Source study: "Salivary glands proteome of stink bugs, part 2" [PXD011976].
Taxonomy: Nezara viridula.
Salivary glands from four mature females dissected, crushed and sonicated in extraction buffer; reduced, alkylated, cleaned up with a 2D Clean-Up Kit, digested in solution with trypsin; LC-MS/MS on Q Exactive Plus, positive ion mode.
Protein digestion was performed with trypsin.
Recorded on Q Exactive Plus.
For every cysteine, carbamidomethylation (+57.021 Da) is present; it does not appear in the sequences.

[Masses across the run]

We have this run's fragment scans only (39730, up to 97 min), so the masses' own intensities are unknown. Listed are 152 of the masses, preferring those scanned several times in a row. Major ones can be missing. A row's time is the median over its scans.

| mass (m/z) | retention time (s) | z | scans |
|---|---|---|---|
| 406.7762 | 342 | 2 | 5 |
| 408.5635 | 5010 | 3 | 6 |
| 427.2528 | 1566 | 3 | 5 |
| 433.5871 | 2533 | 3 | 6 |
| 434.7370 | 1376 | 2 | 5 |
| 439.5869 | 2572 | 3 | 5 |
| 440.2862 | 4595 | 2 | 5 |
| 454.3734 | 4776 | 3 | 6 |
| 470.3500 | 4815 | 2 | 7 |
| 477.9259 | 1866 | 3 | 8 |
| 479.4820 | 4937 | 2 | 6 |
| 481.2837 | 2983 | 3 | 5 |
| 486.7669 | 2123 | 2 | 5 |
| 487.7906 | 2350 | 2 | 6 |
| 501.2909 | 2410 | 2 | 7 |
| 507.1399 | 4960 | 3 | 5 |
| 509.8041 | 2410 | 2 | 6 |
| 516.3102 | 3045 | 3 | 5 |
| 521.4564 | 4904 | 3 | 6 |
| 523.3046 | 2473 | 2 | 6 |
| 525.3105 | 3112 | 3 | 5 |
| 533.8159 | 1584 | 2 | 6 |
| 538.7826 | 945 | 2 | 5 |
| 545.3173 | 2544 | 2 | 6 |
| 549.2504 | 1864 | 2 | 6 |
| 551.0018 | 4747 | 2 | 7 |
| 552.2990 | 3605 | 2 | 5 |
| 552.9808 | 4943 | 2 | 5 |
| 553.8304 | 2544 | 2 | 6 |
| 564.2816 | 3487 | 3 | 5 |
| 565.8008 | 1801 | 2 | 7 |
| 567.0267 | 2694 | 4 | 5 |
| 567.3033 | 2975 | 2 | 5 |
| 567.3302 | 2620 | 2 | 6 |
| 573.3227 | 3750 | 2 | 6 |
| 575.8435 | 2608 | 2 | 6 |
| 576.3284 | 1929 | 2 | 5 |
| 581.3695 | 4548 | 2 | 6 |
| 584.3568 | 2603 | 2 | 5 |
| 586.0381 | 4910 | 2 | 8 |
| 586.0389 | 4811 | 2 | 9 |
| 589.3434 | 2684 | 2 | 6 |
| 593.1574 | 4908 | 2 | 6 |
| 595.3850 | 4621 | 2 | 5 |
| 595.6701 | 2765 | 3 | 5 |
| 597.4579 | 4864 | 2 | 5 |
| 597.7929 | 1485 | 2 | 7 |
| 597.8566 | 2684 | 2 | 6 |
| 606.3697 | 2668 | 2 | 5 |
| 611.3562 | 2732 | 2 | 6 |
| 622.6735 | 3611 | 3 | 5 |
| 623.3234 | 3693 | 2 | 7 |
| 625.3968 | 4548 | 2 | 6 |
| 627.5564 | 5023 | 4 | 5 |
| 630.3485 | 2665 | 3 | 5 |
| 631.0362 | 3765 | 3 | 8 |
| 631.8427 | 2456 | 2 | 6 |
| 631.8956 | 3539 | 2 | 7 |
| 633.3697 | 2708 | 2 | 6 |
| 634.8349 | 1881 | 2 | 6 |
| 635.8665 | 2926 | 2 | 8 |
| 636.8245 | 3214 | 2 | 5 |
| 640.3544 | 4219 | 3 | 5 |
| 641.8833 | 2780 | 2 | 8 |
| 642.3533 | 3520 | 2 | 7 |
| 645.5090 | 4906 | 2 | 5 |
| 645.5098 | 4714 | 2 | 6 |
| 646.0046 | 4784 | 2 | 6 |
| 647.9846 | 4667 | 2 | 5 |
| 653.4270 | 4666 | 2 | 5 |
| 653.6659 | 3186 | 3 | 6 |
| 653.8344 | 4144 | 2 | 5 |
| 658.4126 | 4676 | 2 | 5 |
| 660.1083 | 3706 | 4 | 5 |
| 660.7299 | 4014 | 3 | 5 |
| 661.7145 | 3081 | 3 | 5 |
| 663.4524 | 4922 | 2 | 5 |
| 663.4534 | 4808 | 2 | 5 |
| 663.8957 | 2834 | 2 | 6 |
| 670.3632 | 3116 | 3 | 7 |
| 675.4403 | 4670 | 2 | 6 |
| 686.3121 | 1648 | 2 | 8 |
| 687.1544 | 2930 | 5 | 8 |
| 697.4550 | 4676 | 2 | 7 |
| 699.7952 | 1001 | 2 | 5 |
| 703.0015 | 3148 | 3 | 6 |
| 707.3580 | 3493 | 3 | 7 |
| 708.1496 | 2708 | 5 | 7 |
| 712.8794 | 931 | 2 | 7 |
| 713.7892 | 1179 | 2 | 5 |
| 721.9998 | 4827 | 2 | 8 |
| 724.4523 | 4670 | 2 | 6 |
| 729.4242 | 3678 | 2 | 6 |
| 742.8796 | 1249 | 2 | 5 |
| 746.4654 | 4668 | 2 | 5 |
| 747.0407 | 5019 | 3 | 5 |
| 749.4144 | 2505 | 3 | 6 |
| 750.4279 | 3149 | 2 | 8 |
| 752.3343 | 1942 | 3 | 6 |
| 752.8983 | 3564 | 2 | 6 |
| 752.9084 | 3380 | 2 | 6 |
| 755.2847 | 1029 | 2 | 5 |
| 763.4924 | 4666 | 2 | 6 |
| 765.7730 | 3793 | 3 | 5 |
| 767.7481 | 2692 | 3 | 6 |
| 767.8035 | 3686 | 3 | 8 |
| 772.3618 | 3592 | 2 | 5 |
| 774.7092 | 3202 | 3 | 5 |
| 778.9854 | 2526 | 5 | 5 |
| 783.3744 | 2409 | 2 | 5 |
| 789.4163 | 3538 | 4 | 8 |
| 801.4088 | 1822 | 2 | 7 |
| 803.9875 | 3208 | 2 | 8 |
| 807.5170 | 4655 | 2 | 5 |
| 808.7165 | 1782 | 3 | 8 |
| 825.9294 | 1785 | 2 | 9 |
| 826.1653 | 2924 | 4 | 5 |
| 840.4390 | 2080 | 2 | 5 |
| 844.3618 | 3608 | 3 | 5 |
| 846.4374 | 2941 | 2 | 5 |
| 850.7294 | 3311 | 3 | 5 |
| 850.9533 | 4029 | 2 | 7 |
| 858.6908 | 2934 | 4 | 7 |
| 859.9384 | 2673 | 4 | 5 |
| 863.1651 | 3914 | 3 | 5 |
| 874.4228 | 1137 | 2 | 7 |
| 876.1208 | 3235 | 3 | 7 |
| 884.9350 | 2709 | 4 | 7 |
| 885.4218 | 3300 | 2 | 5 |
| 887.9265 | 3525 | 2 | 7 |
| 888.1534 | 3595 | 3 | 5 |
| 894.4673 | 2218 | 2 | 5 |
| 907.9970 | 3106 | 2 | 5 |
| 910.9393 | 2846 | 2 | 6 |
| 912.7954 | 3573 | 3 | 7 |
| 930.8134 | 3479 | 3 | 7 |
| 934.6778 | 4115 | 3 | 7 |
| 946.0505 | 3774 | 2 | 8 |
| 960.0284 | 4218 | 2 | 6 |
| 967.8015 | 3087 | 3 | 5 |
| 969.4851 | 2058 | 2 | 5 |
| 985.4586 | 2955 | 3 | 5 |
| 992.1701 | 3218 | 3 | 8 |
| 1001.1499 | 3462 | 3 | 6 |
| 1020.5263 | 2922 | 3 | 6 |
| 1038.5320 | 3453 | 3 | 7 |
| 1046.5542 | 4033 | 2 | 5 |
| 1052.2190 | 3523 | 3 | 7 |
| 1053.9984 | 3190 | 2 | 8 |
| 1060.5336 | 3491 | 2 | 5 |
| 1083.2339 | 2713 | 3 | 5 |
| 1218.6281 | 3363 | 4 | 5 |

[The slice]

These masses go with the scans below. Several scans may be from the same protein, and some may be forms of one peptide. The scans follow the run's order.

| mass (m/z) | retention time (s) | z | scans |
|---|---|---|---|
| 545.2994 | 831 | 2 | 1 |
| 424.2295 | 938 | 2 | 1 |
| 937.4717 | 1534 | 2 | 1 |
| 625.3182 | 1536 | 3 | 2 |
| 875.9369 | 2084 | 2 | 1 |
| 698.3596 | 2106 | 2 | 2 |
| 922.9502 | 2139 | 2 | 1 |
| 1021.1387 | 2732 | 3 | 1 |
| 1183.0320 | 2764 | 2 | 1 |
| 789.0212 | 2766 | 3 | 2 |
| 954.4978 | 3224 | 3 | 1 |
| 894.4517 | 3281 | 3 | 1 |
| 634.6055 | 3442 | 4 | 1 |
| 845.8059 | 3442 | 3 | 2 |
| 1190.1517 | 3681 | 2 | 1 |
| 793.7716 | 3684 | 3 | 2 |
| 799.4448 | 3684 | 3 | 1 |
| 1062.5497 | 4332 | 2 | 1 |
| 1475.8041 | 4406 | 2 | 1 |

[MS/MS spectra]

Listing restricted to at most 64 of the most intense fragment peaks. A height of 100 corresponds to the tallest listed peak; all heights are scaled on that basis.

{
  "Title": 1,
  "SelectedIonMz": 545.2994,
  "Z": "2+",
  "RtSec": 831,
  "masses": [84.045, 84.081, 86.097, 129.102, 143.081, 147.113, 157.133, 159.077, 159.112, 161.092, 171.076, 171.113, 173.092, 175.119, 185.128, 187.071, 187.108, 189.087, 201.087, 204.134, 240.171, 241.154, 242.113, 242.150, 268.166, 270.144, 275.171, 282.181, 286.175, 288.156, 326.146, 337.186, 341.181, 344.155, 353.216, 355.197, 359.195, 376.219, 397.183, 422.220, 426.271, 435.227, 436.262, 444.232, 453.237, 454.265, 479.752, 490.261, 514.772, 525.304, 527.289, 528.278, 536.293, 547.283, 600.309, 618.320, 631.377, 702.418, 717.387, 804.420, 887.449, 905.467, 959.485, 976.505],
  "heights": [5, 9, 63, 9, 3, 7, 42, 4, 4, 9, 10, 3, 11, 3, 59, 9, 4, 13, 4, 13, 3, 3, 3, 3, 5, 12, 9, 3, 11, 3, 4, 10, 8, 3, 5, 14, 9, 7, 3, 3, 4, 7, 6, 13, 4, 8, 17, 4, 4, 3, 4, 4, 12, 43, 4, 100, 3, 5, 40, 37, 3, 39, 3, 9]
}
Explained peaks: {"immonium K-NH3": 84.081, "immonium L/I": 86.097, "y(1)-H2O": 129.102, "y(1)": 147.113, "a(2)": 157.133, "int TS-CO": 161.092, "int TS-H2O": 171.076, "int VA": 171.113, "int AT": 173.092, "b(2)": 185.128, "y(2)-NH3": 187.108, "int TS": 189.087, "y(2)": 204.134, "b(3)-H2O": 268.166, "int TSV-H2O": 270.144, "y(3)": 275.171, "b(3)": 286.175, "int TSV": 288.156, "int AGNT": 344.155, "b(4)-H2O": 355.197, "y(8)++": 359.195, "y(4)": 376.219, "y(10)-H2O++": 444.232, "y(10)++": 453.237, "b(5)-H2O": 454.265, "y(11)-H2O++": 479.752, "y(5)": 490.261, "b(6)-H2O": 525.304, "prec-H2O++": 536.293, "y(6)": 547.283, "y(7)-H2O": 600.309, "y(7)": 618.320, "y(8)": 717.387, "y(9)": 804.420, "y(10)-H2O": 887.449, "y(10)": 905.467, "y(11)-NH3": 959.485, "y(11)": 976.505}
Rank 1: LATSVAGNTAGK [99%]
Protein: Transcription factor BTF3 (NEZAVI_LOCUS12639, A0A9P0MUR0)

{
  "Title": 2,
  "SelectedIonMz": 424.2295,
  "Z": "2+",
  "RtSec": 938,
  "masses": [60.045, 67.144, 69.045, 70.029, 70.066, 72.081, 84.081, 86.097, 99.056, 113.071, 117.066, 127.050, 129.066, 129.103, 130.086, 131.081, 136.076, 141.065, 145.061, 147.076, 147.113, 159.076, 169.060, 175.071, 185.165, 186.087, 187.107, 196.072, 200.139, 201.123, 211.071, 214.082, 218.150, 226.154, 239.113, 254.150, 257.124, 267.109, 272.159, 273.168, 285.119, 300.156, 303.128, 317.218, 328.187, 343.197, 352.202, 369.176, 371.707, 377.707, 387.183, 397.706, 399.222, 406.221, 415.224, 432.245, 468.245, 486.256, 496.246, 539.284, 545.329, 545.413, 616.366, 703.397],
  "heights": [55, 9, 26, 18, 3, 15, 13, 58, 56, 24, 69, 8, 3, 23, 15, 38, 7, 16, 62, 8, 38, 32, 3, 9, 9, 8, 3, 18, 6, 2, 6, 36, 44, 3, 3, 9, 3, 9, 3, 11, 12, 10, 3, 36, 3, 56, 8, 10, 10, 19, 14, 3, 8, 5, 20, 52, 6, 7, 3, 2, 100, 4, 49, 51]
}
Explained peaks: {"a(1)": 60.045, "immonium V": 72.081, "immonium K-NH3": 84.081, "a(2)": 117.066, "b(2)-H2O": 127.050, "y(1)-H2O": 129.103, "y(1)-NH3": 130.086, "b(2)": 145.061, "y(1)": 147.113, "int SV": 187.107, "y(2)-H2O": 200.139, "y(2)-NH3": 201.123, "b(3)-H2O": 214.082, "y(2)": 218.150, "int AVE": 300.156, "y(7)-H2O++": 343.197, "y(7)++": 352.202, "y(8)-H2O++": 371.707, "int VAVE": 399.222, "prec-H2O++": 415.224, "y(6)": 616.366, "y(7)": 703.397}
Rank 1: SGSVAVEAK [35%]; or SGSAVVEAK [20%]; or something unlisted [45%]
The order of two neighbouring residues is in doubt.
Protein: Regulating synaptic membrane exocytosis protein 2 (NEZAVI_LOCUS8312, A0A9P0HB02), if the peptide is right

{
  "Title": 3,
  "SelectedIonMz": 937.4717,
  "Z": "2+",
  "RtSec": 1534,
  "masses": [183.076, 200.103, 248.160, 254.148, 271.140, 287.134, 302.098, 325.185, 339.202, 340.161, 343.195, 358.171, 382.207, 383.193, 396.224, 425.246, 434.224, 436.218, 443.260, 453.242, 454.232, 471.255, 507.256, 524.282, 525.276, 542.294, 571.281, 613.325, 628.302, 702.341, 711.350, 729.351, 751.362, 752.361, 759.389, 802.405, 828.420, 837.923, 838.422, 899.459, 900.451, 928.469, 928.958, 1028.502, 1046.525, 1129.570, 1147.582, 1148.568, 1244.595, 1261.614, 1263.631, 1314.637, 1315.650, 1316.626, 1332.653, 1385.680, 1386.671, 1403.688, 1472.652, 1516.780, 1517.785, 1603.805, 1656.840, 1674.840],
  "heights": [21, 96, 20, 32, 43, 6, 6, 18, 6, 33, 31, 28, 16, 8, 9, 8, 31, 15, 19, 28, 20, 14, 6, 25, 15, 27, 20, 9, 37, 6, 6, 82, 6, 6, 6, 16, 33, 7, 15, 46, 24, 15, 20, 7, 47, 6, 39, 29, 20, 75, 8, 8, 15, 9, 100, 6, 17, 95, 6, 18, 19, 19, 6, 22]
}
Explained peaks: {"b(2)-NH3": 183.076, "b(2)": 200.103, "y(2)": 248.160, "b(3)": 271.140, "int QAS": 287.134, "b(4)-H2O": 340.161, "int ASLA": 343.195, "b(4)": 358.171, "y(4)": 434.224, "a(5)": 443.260, "b(5)-H2O": 453.242, "b(5)-NH3": 454.232, "b(5)": 471.255, "b(6)-H2O": 524.282, "b(6)": 542.294, "y(5)": 571.281, "b(7)": 613.325, "y(6)": 628.302, "y(14)++": 702.341, "y(7)": 729.351, "y(16)++": 802.405, "b(9)": 828.420, "y(17)++": 837.923, "y(9)": 899.459, "prec-H2O++": 928.469, "prec-NH3++": 928.958, "b(11)": 1046.525, "y(11)-H2O": 1129.570, "y(11)": 1147.582, "y(12)-NH3": 1244.595, "y(12)": 1261.614, "y(13)-H2O": 1314.637, "y(13)": 1332.653, "y(14)-H2O": 1385.680, "y(14)-NH3": 1386.671, "y(14)": 1403.688, "y(15)": 1516.780, "y(15) isotope": 1517.785, "y(16)": 1603.805, "y(17)-H2O": 1656.840, "y(17)": 1674.840}
Rank 1: AQASLAANTFAVTGHGETK [99%]
Protein: Transcription factor BTF3 (NEZAVI_LOCUS12639, A0A9P0MUR0)

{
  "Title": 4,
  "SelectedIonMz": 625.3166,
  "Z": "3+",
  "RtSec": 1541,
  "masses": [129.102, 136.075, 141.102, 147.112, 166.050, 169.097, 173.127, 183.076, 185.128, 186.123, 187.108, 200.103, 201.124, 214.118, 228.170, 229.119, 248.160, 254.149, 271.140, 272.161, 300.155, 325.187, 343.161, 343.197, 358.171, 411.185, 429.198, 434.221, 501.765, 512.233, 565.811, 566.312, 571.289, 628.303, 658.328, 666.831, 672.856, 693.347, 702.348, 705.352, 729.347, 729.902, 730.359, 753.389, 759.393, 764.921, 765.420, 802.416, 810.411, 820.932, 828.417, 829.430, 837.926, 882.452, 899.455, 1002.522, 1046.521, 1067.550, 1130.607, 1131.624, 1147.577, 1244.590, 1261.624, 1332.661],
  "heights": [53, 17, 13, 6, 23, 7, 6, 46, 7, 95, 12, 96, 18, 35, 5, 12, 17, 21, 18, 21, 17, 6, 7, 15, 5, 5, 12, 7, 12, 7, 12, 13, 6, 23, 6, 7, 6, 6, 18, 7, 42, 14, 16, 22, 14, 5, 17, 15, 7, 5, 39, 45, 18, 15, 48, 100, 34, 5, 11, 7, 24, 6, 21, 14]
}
Same neutral mass as scan 3, at another charge and at about the same time. Recurring here: that scan's y(7), y(9), y(11), y(12), y(13), y(14)++, y(16)++ and y(17)++.
Explained peaks: {"y(1)-H2O": 129.102, "y(1)": 147.112, "int SL-CO": 173.127, "b(2)-NH3": 183.076, "int LA": 185.128, "b(2)": 200.103, "int SL": 201.124, "y(2)": 248.160, "int ASL-H2O": 254.149, "b(3)": 271.140, "int ASL": 272.161, "int ASLA": 343.197, "b(4)": 358.171, "y(4)": 434.221, "y(5)": 571.289, "y(6)": 628.303, "y(13)++": 666.831, "y(14)-H2O++": 693.347, "y(14)++": 702.348, "y(7)": 729.347, "y(16)++": 802.416, "b(9)-H2O": 810.411, "b(9)": 828.417, "y(17)++": 837.926, "y(9)": 899.455, "b(11)": 1046.521, "y(11)": 1147.577, "y(12)-NH3": 1244.590, "y(12)": 1261.624, "y(13)": 1332.661}
Rank 1: AQASLAANTFAVTGHGETK [99%]
Protein: Transcription factor BTF3 (NEZAVI_LOCUS12639, A0A9P0MUR0)

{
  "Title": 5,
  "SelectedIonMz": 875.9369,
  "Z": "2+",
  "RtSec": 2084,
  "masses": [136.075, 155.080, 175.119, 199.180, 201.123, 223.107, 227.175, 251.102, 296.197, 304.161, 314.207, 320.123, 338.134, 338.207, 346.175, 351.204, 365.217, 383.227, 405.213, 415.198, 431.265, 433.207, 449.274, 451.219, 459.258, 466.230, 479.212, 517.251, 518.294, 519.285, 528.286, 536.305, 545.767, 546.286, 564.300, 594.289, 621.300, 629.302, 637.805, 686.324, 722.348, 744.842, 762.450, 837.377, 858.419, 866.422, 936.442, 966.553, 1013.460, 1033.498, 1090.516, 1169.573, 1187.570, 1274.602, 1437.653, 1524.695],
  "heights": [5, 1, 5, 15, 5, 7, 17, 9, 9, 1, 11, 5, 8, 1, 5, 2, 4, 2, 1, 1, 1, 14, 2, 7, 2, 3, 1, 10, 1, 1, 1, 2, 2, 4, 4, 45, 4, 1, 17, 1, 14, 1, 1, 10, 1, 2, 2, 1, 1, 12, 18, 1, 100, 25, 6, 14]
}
Explained peaks: {"immonium Y": 136.075, "int PG": 155.080, "y(1)": 175.119, "a(2)": 199.180, "int LS": 201.123, "int SY-CO": 223.107, "b(2)": 227.175, "int SY": 251.102, "b(3)-H2O": 296.197, "y(2)": 304.161, "b(3)": 314.207, "int SYS-H2O": 320.123, "int SYS": 338.134, "int PGPV": 351.204, "int LSYS": 451.219, "b(4)-H2O": 459.258, "int PGPVD": 466.230, "y(9)++": 517.251, "a(5)": 536.305, "y(10)++": 545.767, "b(5)-H2O": 546.286, "b(5)": 564.300, "y(11)++": 594.289, "y(5)": 621.300, "y(12)++": 637.805, "y(6)": 722.348, "y(7)": 837.377, "y(8)": 936.442, "y(9)": 1033.498, "y(10)": 1090.516, "y(11)": 1187.570, "y(12)": 1274.602, "y(13)": 1437.653, "y(14)": 1524.695}
Rank 1: ILSYSPGPVDTSMVER [99%]
Protein: Sepiapterin reductase (NEZAVI_LOCUS7782, A0A9P0H9V1)

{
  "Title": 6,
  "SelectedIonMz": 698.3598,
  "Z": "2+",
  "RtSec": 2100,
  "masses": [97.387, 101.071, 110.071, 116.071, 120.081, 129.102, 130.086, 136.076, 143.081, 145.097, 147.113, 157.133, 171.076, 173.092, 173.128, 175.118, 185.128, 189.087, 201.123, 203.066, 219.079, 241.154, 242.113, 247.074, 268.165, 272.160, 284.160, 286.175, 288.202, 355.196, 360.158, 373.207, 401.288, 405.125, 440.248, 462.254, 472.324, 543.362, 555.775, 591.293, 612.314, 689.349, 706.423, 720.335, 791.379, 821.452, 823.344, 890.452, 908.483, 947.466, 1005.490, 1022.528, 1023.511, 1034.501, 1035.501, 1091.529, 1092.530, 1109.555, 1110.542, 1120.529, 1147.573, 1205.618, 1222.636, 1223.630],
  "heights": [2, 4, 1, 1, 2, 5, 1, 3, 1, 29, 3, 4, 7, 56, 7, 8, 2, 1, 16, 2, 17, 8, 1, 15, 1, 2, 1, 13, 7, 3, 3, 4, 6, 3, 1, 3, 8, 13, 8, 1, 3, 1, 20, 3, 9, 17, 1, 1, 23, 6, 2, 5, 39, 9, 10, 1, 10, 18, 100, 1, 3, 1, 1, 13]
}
Explained peaks: none
Rank 1: unassigned

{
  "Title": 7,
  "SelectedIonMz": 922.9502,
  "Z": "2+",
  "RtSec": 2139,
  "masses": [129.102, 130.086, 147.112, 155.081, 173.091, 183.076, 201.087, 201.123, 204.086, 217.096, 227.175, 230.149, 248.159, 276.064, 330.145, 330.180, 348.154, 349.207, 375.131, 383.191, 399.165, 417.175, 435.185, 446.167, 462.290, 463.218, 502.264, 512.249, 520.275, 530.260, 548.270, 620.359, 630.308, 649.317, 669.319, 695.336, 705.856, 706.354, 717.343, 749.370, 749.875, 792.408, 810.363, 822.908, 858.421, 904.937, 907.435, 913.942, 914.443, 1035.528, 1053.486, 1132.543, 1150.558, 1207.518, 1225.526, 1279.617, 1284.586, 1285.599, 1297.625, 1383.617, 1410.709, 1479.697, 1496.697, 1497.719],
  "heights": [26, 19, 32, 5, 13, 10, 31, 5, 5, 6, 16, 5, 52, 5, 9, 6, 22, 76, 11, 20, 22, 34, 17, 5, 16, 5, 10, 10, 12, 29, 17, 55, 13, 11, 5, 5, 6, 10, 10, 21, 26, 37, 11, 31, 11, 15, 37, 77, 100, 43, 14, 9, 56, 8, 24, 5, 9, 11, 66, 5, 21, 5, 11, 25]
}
Explained peaks: none
Rank 1: unassigned

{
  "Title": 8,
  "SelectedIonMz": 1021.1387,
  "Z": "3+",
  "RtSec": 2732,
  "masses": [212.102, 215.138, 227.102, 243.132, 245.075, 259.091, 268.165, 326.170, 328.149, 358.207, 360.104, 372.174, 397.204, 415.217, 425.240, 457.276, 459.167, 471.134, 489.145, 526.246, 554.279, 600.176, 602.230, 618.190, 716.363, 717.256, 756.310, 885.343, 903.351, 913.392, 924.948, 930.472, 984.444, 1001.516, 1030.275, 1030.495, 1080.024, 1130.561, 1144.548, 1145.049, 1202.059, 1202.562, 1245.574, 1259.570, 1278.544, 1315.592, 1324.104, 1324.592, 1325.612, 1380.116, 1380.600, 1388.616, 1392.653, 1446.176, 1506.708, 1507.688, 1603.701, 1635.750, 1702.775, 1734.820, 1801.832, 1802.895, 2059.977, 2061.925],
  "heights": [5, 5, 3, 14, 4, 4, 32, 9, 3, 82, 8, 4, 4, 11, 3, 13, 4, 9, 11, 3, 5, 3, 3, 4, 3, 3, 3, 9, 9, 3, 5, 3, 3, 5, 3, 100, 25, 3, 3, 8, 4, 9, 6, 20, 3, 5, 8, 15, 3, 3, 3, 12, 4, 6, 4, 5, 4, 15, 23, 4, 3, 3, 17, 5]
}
Explained peaks: {"int PN": 212.102, "int TI": 215.138, "int IE": 243.132, "int ED": 245.075, "int EE": 259.091, "b(3)-H2O": 268.165, "int EVP": 326.170, "y(3)": 358.207, "int EDD": 360.104, "int IEE": 372.174, "b(4)-H2O": 397.204, "b(4)": 415.217, "int VPDL": 425.240, "y(4)": 457.276, "int DDEV": 459.167, "int EEDD": 489.145, "b(5)-H2O": 526.246, "int PDLVE": 554.279, "b(7)-H2O": 756.310, "b(8)-H2O": 885.343, "b(8)": 903.351, "y(8)": 930.472, "y(9)": 1001.516, "y(18)++": 1030.495, "y(19)++": 1080.024, "y(10)": 1130.561, "y(20)++": 1144.548, "y(20)++ isotope": 1145.049, "y(21)++": 1202.059, "y(21)++ isotope": 1202.562, "y(11)": 1245.574, "y(22)++": 1259.570, "y(23)-NH3++": 1315.592, "y(23)++": 1324.104, "y(24)-NH3++": 1380.116, "y(24)++": 1388.616, "y(12)": 1392.653, "y(13)": 1506.708, "y(14)": 1635.750, "y(15)": 1734.820, "y(18)": 2059.977}
Rank 1: ATIEEDDEVPDLVENFDEASKEEVPNK [99%]
Protein: Transcription factor BTF3 (NEZAVI_LOCUS12639, A0A9P0MUR0)

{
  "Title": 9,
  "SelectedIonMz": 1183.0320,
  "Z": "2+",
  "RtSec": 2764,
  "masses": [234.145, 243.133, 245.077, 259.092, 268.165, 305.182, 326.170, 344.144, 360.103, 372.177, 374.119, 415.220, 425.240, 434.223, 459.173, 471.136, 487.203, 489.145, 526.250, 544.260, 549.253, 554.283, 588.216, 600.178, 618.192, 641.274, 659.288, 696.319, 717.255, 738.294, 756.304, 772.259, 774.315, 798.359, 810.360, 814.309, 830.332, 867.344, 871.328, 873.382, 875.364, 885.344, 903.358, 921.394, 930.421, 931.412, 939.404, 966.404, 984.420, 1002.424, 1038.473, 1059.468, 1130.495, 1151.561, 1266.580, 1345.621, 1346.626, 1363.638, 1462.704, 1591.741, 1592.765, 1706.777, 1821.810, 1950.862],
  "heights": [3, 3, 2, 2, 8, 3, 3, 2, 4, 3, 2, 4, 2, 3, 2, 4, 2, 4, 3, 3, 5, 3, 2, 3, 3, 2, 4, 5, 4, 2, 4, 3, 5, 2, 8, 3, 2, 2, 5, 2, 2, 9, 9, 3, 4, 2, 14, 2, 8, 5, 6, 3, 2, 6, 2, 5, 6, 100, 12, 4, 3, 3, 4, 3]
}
Relative to scan 8, this peptide measures about 696.34 Da lighter. Recurring here: that scan's b(4) and b(8). Moved by the same mass: scan 8's y(10) to 434.223 (y(4) here), y(12) to 696.319 (y(6) here), y(13) to 810.360 (y(7) here), y(14) to 939.404 (y(8) here), y(15) to 1038.473 (y(9) here).
Explained peaks: {"y(2)": 234.145, "int IE": 243.133, "int ED": 245.077, "int EE": 259.092, "b(3)-H2O": 268.165, "y(3)": 305.182, "int EVP": 326.170, "int DEV": 344.144, "int EDD": 360.103, "int IEE": 372.177, "int EED": 374.119, "b(4)": 415.220, "int VPDL": 425.240, "y(4)": 434.223, "int DDEV": 459.173, "int IEED": 487.203, "int EEDD": 489.145, "b(5)-H2O": 526.250, "b(5)": 544.260, "y(5)": 549.253, "int PDLVE": 554.283, "b(6)-H2O": 641.274, "b(6)": 659.288, "y(6)": 696.319, "b(7)-H2O": 756.304, "b(7)": 774.315, "y(7)": 810.360, "a(8)": 875.364, "b(8)-H2O": 885.344, "b(8)": 903.358, "y(8)-H2O": 921.394, "y(8)": 939.404, "b(9)-H2O": 984.420, "b(9)": 1002.424, "y(9)": 1038.473, "y(10)": 1151.561, "y(11)": 1266.580, "y(12)-H2O": 1345.621, "y(12)-H2O isotope": 1346.626, "y(12)": 1363.638, "y(13)": 1462.704, "y(14)": 1591.741, "y(15)": 1706.777, "y(16)": 1821.810, "y(17)": 1950.862}
Rank 1: ATIEEDDEVPDLVENFDEASK [99%]
Protein: Transcription factor BTF3 (NEZAVI_LOCUS12639, A0A9P0MUR0)

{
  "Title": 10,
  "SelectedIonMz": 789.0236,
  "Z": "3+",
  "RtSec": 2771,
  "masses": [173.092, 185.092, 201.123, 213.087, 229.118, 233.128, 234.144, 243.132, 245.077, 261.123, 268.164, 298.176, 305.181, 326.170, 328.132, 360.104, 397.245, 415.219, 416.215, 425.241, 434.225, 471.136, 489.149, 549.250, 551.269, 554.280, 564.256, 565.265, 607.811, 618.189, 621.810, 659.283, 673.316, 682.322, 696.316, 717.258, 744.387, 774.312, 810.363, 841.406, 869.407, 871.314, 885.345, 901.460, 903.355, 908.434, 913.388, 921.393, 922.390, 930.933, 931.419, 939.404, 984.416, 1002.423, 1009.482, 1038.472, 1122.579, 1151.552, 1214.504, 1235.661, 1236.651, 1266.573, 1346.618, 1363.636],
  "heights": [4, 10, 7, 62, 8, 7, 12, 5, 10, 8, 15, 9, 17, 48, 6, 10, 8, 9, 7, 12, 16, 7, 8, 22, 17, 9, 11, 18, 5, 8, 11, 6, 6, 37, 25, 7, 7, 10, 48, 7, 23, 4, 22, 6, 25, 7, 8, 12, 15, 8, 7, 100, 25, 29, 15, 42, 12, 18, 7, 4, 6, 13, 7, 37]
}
The same neutral mass as scan 9, at another charge and at about the same time. Recurring here: that scan's y(5), y(6), y(7), y(8), y(9), y(10), y(11) and y(12).
Explained peaks: {"b(2)": 173.092, "int PD-CO": 185.092, "int EV-CO": 201.123, "int PD": 213.087, "int EV": 229.118, "y(2)": 234.144, "int IE": 243.132, "int ED": 245.077, "b(3)-H2O": 268.164, "y(3)": 305.181, "int EVP": 326.170, "int EDD": 360.104, "b(4)": 415.219, "y(4)-H2O": 416.215, "int VPDL": 425.241, "y(4)": 434.225, "int EEDD": 489.149, "y(5)": 549.250, "int PDLVE": 554.280, "b(6)": 659.283, "y(12)-H2O++": 673.316, "y(12)++": 682.322, "y(6)": 696.316, "b(7)": 774.312, "y(7)": 810.363, "b(8)-H2O": 885.345, "b(8)": 903.355, "y(8)-H2O": 921.393, "y(8)": 939.404, "b(9)-H2O": 984.416, "b(9)": 1002.423, "y(9)": 1038.472, "y(10)": 1151.552, "b(11)": 1214.504, "y(11)": 1266.573, "y(12)-NH3": 1346.618, "y(12)": 1363.636}
Rank 1: ATIEEDDEVPDLVENFDEASK [99%]
Protein: Transcription factor BTF3 (NEZAVI_LOCUS12639, A0A9P0MUR0)

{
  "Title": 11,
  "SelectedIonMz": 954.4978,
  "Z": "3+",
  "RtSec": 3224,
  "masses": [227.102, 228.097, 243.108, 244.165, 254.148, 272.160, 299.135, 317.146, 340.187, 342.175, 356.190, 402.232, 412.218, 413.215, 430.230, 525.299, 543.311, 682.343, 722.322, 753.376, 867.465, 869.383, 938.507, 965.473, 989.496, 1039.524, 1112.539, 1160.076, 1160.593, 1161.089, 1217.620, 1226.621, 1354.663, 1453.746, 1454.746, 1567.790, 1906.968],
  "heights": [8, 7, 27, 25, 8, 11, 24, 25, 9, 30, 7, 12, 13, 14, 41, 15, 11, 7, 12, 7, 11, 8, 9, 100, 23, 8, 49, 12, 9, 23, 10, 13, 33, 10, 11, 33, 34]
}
Explained peaks: {"int PE": 227.102, "b(3)-H2O": 228.097, "int NQ": 243.108, "y(2)": 244.165, "int SAL-H2O": 254.148, "int SAL": 272.160, "b(4)-H2O": 299.135, "b(4)": 317.146, "int PEI": 340.187, "int NQV": 342.175, "int INQ": 356.190, "a(5)": 402.232, "b(5)-H2O": 412.218, "int NQVA": 413.215, "b(5)": 430.230, "b(6)-H2O": 525.299, "b(6)": 543.311, "int PEINVE": 682.343, "b(9)-NH3": 867.465, "b(10)-NH3": 938.507, "y(8)": 965.473, "y(17)++": 989.496, "y(9)": 1112.539, "y(20)++": 1160.076, "y(11)": 1354.663, "y(12)": 1453.746, "y(12) isotope": 1454.746, "y(13)": 1567.790, "y(16)": 1906.968}
Rank 1: GTSALINQVAPEINVELFPYDMSKPK [90%]
Protein: Sepiapterin reductase (NEZAVI_LOCUS7782, A0A9P0H9V1)

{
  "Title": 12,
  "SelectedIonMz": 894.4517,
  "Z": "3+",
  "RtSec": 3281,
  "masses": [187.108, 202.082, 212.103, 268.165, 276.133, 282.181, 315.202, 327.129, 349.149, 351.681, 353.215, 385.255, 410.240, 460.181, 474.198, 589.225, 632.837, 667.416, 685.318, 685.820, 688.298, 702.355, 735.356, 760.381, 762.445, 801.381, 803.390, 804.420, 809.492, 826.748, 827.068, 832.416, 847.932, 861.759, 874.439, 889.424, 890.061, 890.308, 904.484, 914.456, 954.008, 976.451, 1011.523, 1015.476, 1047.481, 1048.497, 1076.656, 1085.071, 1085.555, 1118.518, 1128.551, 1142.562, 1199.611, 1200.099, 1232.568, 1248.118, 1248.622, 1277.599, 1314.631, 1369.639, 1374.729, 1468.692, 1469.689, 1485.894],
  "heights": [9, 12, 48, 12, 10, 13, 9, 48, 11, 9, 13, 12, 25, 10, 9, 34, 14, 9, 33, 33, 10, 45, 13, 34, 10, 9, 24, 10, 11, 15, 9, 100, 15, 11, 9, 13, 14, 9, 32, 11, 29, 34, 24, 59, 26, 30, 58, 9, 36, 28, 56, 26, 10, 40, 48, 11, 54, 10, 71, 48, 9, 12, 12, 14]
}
Explained peaks: {"b(2)": 187.108, "int PND": 327.129, "y(3)": 385.255, "int PNDF": 474.198, "int PNDFD": 589.225, "y(13)++": 685.318, "y(13)++ isotope": 685.820, "int PNDFDV": 688.298, "y(7)": 760.381, "y(23)+++": 832.416, "y(16)++": 847.932, "y(8)": 889.424, "y(17)++": 904.484, "y(18)++": 954.008, "y(9)": 976.451, "y(19)++": 1011.523, "y(10)": 1047.481, "y(20)++": 1085.071, "y(11)": 1118.518, "y(21)++": 1142.562, "y(22)++": 1199.611, "y(12)": 1232.568, "y(23)++": 1248.118, "y(13)": 1369.639, "y(14)": 1468.692, "y(14) isotope": 1469.689}
Rank 1: VSPNDFDVLLLVHNAASEGTGCPIR [99%]
Protein: Sepiapterin reductase (NEZAVI_LOCUS7782, A0A9P0H9V1)

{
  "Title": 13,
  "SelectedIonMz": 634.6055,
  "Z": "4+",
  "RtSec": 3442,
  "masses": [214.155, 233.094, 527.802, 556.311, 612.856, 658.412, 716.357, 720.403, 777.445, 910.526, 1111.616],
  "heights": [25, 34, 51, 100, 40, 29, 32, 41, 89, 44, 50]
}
Explained peaks: {"a(2)": 214.155, "y(9)++": 527.802, "y(10)++": 556.311, "y(11)++": 612.856, "y(5)": 658.412, "b(6)": 716.357, "y(13)++": 720.403, "y(17)++": 910.526, "y(10)": 1111.616}
Rank 1: QITEMLPGILSQLGPEGLNQLKR [90%]
Protein: Transcription factor BTF3 (NEZAVI_LOCUS12639, A0A9P0MUR0)

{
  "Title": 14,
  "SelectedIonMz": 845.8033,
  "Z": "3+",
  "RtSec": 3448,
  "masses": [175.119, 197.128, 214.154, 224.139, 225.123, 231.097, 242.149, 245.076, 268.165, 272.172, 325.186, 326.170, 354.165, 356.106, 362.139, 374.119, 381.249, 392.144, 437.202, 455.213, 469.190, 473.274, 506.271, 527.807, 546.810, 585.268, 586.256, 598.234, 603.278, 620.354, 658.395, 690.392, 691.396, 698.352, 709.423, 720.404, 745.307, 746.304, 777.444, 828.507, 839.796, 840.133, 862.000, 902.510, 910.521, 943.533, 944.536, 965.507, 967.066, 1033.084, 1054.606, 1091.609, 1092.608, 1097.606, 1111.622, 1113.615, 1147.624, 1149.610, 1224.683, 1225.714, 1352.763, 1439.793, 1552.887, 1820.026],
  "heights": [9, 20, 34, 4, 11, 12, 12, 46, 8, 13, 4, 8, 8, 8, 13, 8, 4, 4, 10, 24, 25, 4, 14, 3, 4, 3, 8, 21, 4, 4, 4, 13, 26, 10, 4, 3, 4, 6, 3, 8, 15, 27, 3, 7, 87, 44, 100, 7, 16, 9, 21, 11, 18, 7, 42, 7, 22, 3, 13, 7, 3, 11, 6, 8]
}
The same neutral mass as scan 13, in a different charge state and at about the same time. Recurring here: that scan's y(9)++, y(10), y(13)++ and y(17)++.
Explained peaks: {"y(1)": 175.119, "a(2)": 214.154, "b(2)-H2O": 224.139, "b(2)-NH3": 225.123, "int TE": 231.097, "b(2)": 242.149, "int LPG": 268.165, "b(3)-H2O": 325.186, "b(3)-NH3": 326.170, "int TEM": 362.139, "int LPGI": 381.249, "b(4)-NH3": 455.213, "y(9)++": 527.807, "b(5)-H2O": 585.268, "b(5)-NH3": 586.256, "b(5)": 603.278, "y(5)": 658.395, "b(6)-H2O": 698.352, "y(13)++": 720.404, "y(7)": 828.507, "prec-H2O+++": 839.796, "prec-NH3+++": 840.133, "y(16)++": 862.000, "y(17)++": 910.521, "b(9)-H2O": 965.507, "y(18)++": 967.066, "y(9)": 1054.606, "y(10)": 1111.622, "y(21)++": 1147.624, "y(11)": 1224.683, "y(12)": 1352.763, "y(13)": 1439.793, "y(14)": 1552.887, "y(17)": 1820.026}
Rank 1: QITEMLPGILSQLGPEGLNQLKR [99%]
Protein: Transcription factor BTF3 (NEZAVI_LOCUS12639, A0A9P0MUR0)

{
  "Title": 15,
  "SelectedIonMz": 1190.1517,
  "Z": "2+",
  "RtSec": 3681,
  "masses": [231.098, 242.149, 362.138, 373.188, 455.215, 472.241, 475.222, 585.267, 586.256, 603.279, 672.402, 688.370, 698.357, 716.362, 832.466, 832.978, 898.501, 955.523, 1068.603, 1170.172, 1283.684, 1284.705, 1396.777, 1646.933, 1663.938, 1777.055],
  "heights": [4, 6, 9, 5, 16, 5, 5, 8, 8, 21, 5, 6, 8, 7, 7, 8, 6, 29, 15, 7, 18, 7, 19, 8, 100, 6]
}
Against scan 14, the neutral mass is about 156.10 Da lighter. Shared peaks include that scan's b(2) and b(5). Shifted by that mass: that scan's y(7) to 672.402 (y(6) here), y(9) to 898.501 (y(8) here), y(10) to 955.523 (y(9) here), y(11) to 1068.603 (y(10) here), y(13) to 1283.684 (y(12) here).
Explained peaks: {"int TE": 231.098, "b(2)": 242.149, "int TEM": 362.138, "b(4)-NH3": 455.215, "b(4)": 472.241, "int ITEM": 475.222, "b(5)-H2O": 585.267, "b(5)-NH3": 586.256, "b(5)": 603.279, "y(6)": 672.402, "a(6)": 688.370, "b(6)-H2O": 698.357, "b(6)": 716.362, "y(16)++": 832.466, "y(8)": 898.501, "y(9)": 955.523, "y(10)": 1068.603, "y(12)": 1283.684, "y(13)": 1396.777, "y(16)-NH3": 1646.933, "y(16)": 1663.938}
Rank 1: QITEMLPGILSQLGPEGLNQLK [90%]
Protein: Transcription factor BTF3 (NEZAVI_LOCUS12639, A0A9P0MUR0)

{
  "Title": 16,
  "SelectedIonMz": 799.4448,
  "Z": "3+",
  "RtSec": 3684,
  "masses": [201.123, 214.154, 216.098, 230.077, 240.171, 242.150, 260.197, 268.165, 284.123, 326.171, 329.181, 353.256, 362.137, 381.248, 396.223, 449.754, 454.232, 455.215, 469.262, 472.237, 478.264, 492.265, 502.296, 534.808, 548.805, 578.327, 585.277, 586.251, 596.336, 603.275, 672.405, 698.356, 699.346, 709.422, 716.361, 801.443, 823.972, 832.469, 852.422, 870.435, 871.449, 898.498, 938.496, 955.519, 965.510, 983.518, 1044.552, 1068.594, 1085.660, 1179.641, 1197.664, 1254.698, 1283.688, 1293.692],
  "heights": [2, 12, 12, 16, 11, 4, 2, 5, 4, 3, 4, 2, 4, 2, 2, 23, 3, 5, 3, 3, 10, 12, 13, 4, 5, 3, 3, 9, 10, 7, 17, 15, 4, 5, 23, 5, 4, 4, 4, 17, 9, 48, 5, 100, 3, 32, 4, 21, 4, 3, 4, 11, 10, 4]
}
Explained peaks: {"int LS": 201.123, "a(2)": 214.154, "int SQ": 216.098, "b(2)": 242.150, "y(2)": 260.197, "int LGP": 268.165, "int GPE": 284.123, "b(3)-NH3": 326.171, "int LSQ": 329.181, "int TEM": 362.137, "int QLGP": 396.223, "y(8)++": 449.754, "b(4)-H2O": 454.232, "b(4)-NH3": 455.215, "y(9)-H2O++": 469.262, "b(4)": 472.237, "y(9)++": 478.264, "y(4)": 502.296, "y(10)++": 534.808, "b(5)-H2O": 585.277, "b(5)-NH3": 586.251, "b(5)": 603.275, "y(6)": 672.405, "b(6)-H2O": 698.356, "b(6)-NH3": 699.346, "b(6)": 716.361, "y(7)": 801.443, "y(8)": 898.498, "y(9)-NH3": 938.496, "y(9)": 955.519, "y(10)": 1068.594, "y(11)-NH3": 1179.641, "y(12)": 1283.688}
Rank 1: QITEMLP[Oxidation]GILSQLGPEGLNQLK isolated at M+1 [90%]
Protein: Transcription factor BTF3 (NEZAVI_LOCUS12639, A0A9P0MUR0)

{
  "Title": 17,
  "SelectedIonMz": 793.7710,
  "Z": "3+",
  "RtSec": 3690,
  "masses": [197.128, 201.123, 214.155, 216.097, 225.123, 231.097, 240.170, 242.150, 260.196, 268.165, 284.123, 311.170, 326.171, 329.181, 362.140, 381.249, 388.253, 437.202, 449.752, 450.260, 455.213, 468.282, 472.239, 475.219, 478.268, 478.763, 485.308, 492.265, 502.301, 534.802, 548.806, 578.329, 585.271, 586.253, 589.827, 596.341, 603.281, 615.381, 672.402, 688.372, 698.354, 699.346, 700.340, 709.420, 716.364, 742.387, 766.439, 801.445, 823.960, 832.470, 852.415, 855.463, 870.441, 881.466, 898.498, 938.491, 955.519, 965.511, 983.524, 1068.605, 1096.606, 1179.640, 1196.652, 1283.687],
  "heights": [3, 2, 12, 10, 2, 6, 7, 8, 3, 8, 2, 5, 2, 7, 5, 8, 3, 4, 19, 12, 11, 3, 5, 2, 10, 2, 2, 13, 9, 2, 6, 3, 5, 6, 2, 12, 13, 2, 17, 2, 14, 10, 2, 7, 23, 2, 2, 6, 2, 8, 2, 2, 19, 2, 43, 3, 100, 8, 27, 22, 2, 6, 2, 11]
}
Same neutral mass as scan 15, in a different charge state and at about the same time. Recurring here: that scan's b(5), b(6), y(6), y(8), y(9), y(10), y(12) and y(16)++.
Explained peaks: {"int LS": 201.123, "a(2)": 214.155, "int SQ": 216.097, "b(2)-NH3": 225.123, "int TE": 231.097, "b(2)": 242.150, "y(2)": 260.196, "int LPG": 268.165, "int GPE": 284.123, "int LSQ-H2O": 311.170, "b(3)-NH3": 326.171, "int LSQ": 329.181, "int TEM": 362.140, "int LPGI": 381.249, "y(3)": 388.253, "y(8)++": 449.752, "b(4)-NH3": 455.213, "int PGILS": 468.282, "b(4)": 472.239, "int ITEM": 475.219, "y(9)++": 478.268, "y(4)": 502.301, "y(10)++": 534.802, "b(5)-H2O": 585.271, "b(5)-NH3": 586.253, "y(11)-H2O++": 589.827, "int PGILSQ": 596.341, "b(5)": 603.281, "y(5)": 615.381, "y(6)": 672.402, "a(6)": 688.372, "b(6)-H2O": 698.354, "b(6)": 716.364, "y(7)": 801.445, "y(16)-NH3++": 823.960, "y(16)++": 832.470, "b(8)": 870.441, "y(8)-NH3": 881.466, "y(8)": 898.498, "y(9)-NH3": 938.491, "y(9)": 955.519, "b(9)-H2O": 965.511, "b(9)": 983.524, "y(10)": 1068.605, "b(10)": 1096.606, "y(11)-NH3": 1179.640, "y(11)": 1196.652, "y(12)": 1283.687}
Rank 1: QITEMLPGILSQLGPEGLNQLK [99%]
Protein: Transcription factor BTF3 (NEZAVI_LOCUS12639, A0A9P0MUR0)

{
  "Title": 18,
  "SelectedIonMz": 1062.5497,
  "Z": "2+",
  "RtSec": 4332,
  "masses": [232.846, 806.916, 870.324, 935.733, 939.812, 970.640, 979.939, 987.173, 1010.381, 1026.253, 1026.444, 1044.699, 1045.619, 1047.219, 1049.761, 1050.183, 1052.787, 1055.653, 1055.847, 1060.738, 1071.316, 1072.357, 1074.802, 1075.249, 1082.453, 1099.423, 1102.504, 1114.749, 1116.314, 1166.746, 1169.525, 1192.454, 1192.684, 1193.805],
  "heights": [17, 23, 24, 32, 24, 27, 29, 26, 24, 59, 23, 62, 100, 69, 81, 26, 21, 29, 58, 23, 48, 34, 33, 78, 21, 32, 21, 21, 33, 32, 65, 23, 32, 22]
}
Explained peaks: none
Rank 1: unassigned

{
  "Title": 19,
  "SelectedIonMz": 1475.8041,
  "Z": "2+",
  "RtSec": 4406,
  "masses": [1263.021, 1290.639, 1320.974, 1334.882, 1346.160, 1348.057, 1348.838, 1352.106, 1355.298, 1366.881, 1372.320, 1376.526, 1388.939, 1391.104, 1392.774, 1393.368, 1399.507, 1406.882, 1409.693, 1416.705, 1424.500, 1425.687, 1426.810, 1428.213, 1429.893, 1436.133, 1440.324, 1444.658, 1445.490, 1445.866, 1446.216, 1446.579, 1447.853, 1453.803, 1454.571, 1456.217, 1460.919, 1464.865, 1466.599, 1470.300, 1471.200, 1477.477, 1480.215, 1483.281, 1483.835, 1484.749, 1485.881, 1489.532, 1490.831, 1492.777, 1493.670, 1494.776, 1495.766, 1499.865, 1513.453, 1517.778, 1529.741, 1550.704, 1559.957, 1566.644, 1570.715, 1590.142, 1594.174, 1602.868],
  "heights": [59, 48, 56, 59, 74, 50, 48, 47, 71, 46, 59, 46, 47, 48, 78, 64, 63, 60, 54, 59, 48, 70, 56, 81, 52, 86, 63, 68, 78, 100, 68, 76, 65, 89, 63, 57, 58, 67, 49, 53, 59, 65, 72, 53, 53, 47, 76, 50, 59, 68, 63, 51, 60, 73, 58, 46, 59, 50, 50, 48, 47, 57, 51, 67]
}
Explained peaks: none
Rank 1: none found

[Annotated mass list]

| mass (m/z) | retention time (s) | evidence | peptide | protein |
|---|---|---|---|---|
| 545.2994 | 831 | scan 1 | LATSVAGNTAGK | Transcription factor BTF3 (A0A9P0MUR0) |
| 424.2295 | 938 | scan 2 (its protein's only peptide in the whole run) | SGSVAVEAK (only a guess) | Regulating synaptic membrane exocytosis protein 2 (A0A9P0HB02), if the peptide is right (rests on one peptide) |
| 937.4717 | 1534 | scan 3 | AQASLAANTFAVTGHGETK | Transcription factor BTF3 (A0A9P0MUR0) |
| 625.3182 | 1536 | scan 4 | AQASLAANTFAVTGHGETK | Transcription factor BTF3 (A0A9P0MUR0) |
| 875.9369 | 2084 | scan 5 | ILSYSPGPVDTSMVER | Sepiapterin reductase (A0A9P0H9V1) |
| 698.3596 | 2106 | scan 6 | unlabelled | - |
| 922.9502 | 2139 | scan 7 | unlabelled | - |
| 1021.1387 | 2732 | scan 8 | ATIEEDDEVPDLVENFDEASKEEVPNK | Transcription factor BTF3 (A0A9P0MUR0) |
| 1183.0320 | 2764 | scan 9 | ATIEEDDEVPDLVENFDEASK | Transcription factor BTF3 (A0A9P0MUR0) |
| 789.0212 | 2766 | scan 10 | ATIEEDDEVPDLVENFDEASK | Transcription factor BTF3 (A0A9P0MUR0) |
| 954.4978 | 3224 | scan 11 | GTSALINQVAPEINVELFPYDMSKPK | Sepiapterin reductase (A0A9P0H9V1) |
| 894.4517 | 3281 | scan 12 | VSPNDFDVLLLVHNAASEGTGCPIR | Sepiapterin reductase (A0A9P0H9V1) |
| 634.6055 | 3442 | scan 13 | QITEMLPGILSQLGPEGLNQLKR | Transcription factor BTF3 (A0A9P0MUR0) |
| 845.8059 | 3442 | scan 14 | QITEMLPGILSQLGPEGLNQLKR | Transcription factor BTF3 (A0A9P0MUR0) |
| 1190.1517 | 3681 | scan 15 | QITEMLPGILSQLGPEGLNQLK | Transcription factor BTF3 (A0A9P0MUR0) |
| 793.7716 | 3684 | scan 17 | QITEMLPGILSQLGPEGLNQLK | Transcription factor BTF3 (A0A9P0MUR0) |
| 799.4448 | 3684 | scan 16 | QITEMLP[Oxidation]GILSQLGPEGLNQLK isolated at M+1 | Transcription factor BTF3 (A0A9P0MUR0) |
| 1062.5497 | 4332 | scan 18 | unlabelled | - |
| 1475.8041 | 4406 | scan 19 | unlabelled | - |

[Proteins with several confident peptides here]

- Scans 1, 3, 4, 8, 9, 10, 13, 14, 15, 16 and 17: 6 peptides of Transcription factor BTF3 (NEZAVI_LOCUS12639, A0A9P0MUR0). These scans cover residues 74-154 of its 166 residues.
- Scans 5, 11 and 12: 3 peptides of Sepiapterin reductase (NEZAVI_LOCUS7782, A0A9P0H9V1). These scans cover residues 50-75, 86-110 and 189-204 of its 255 residues.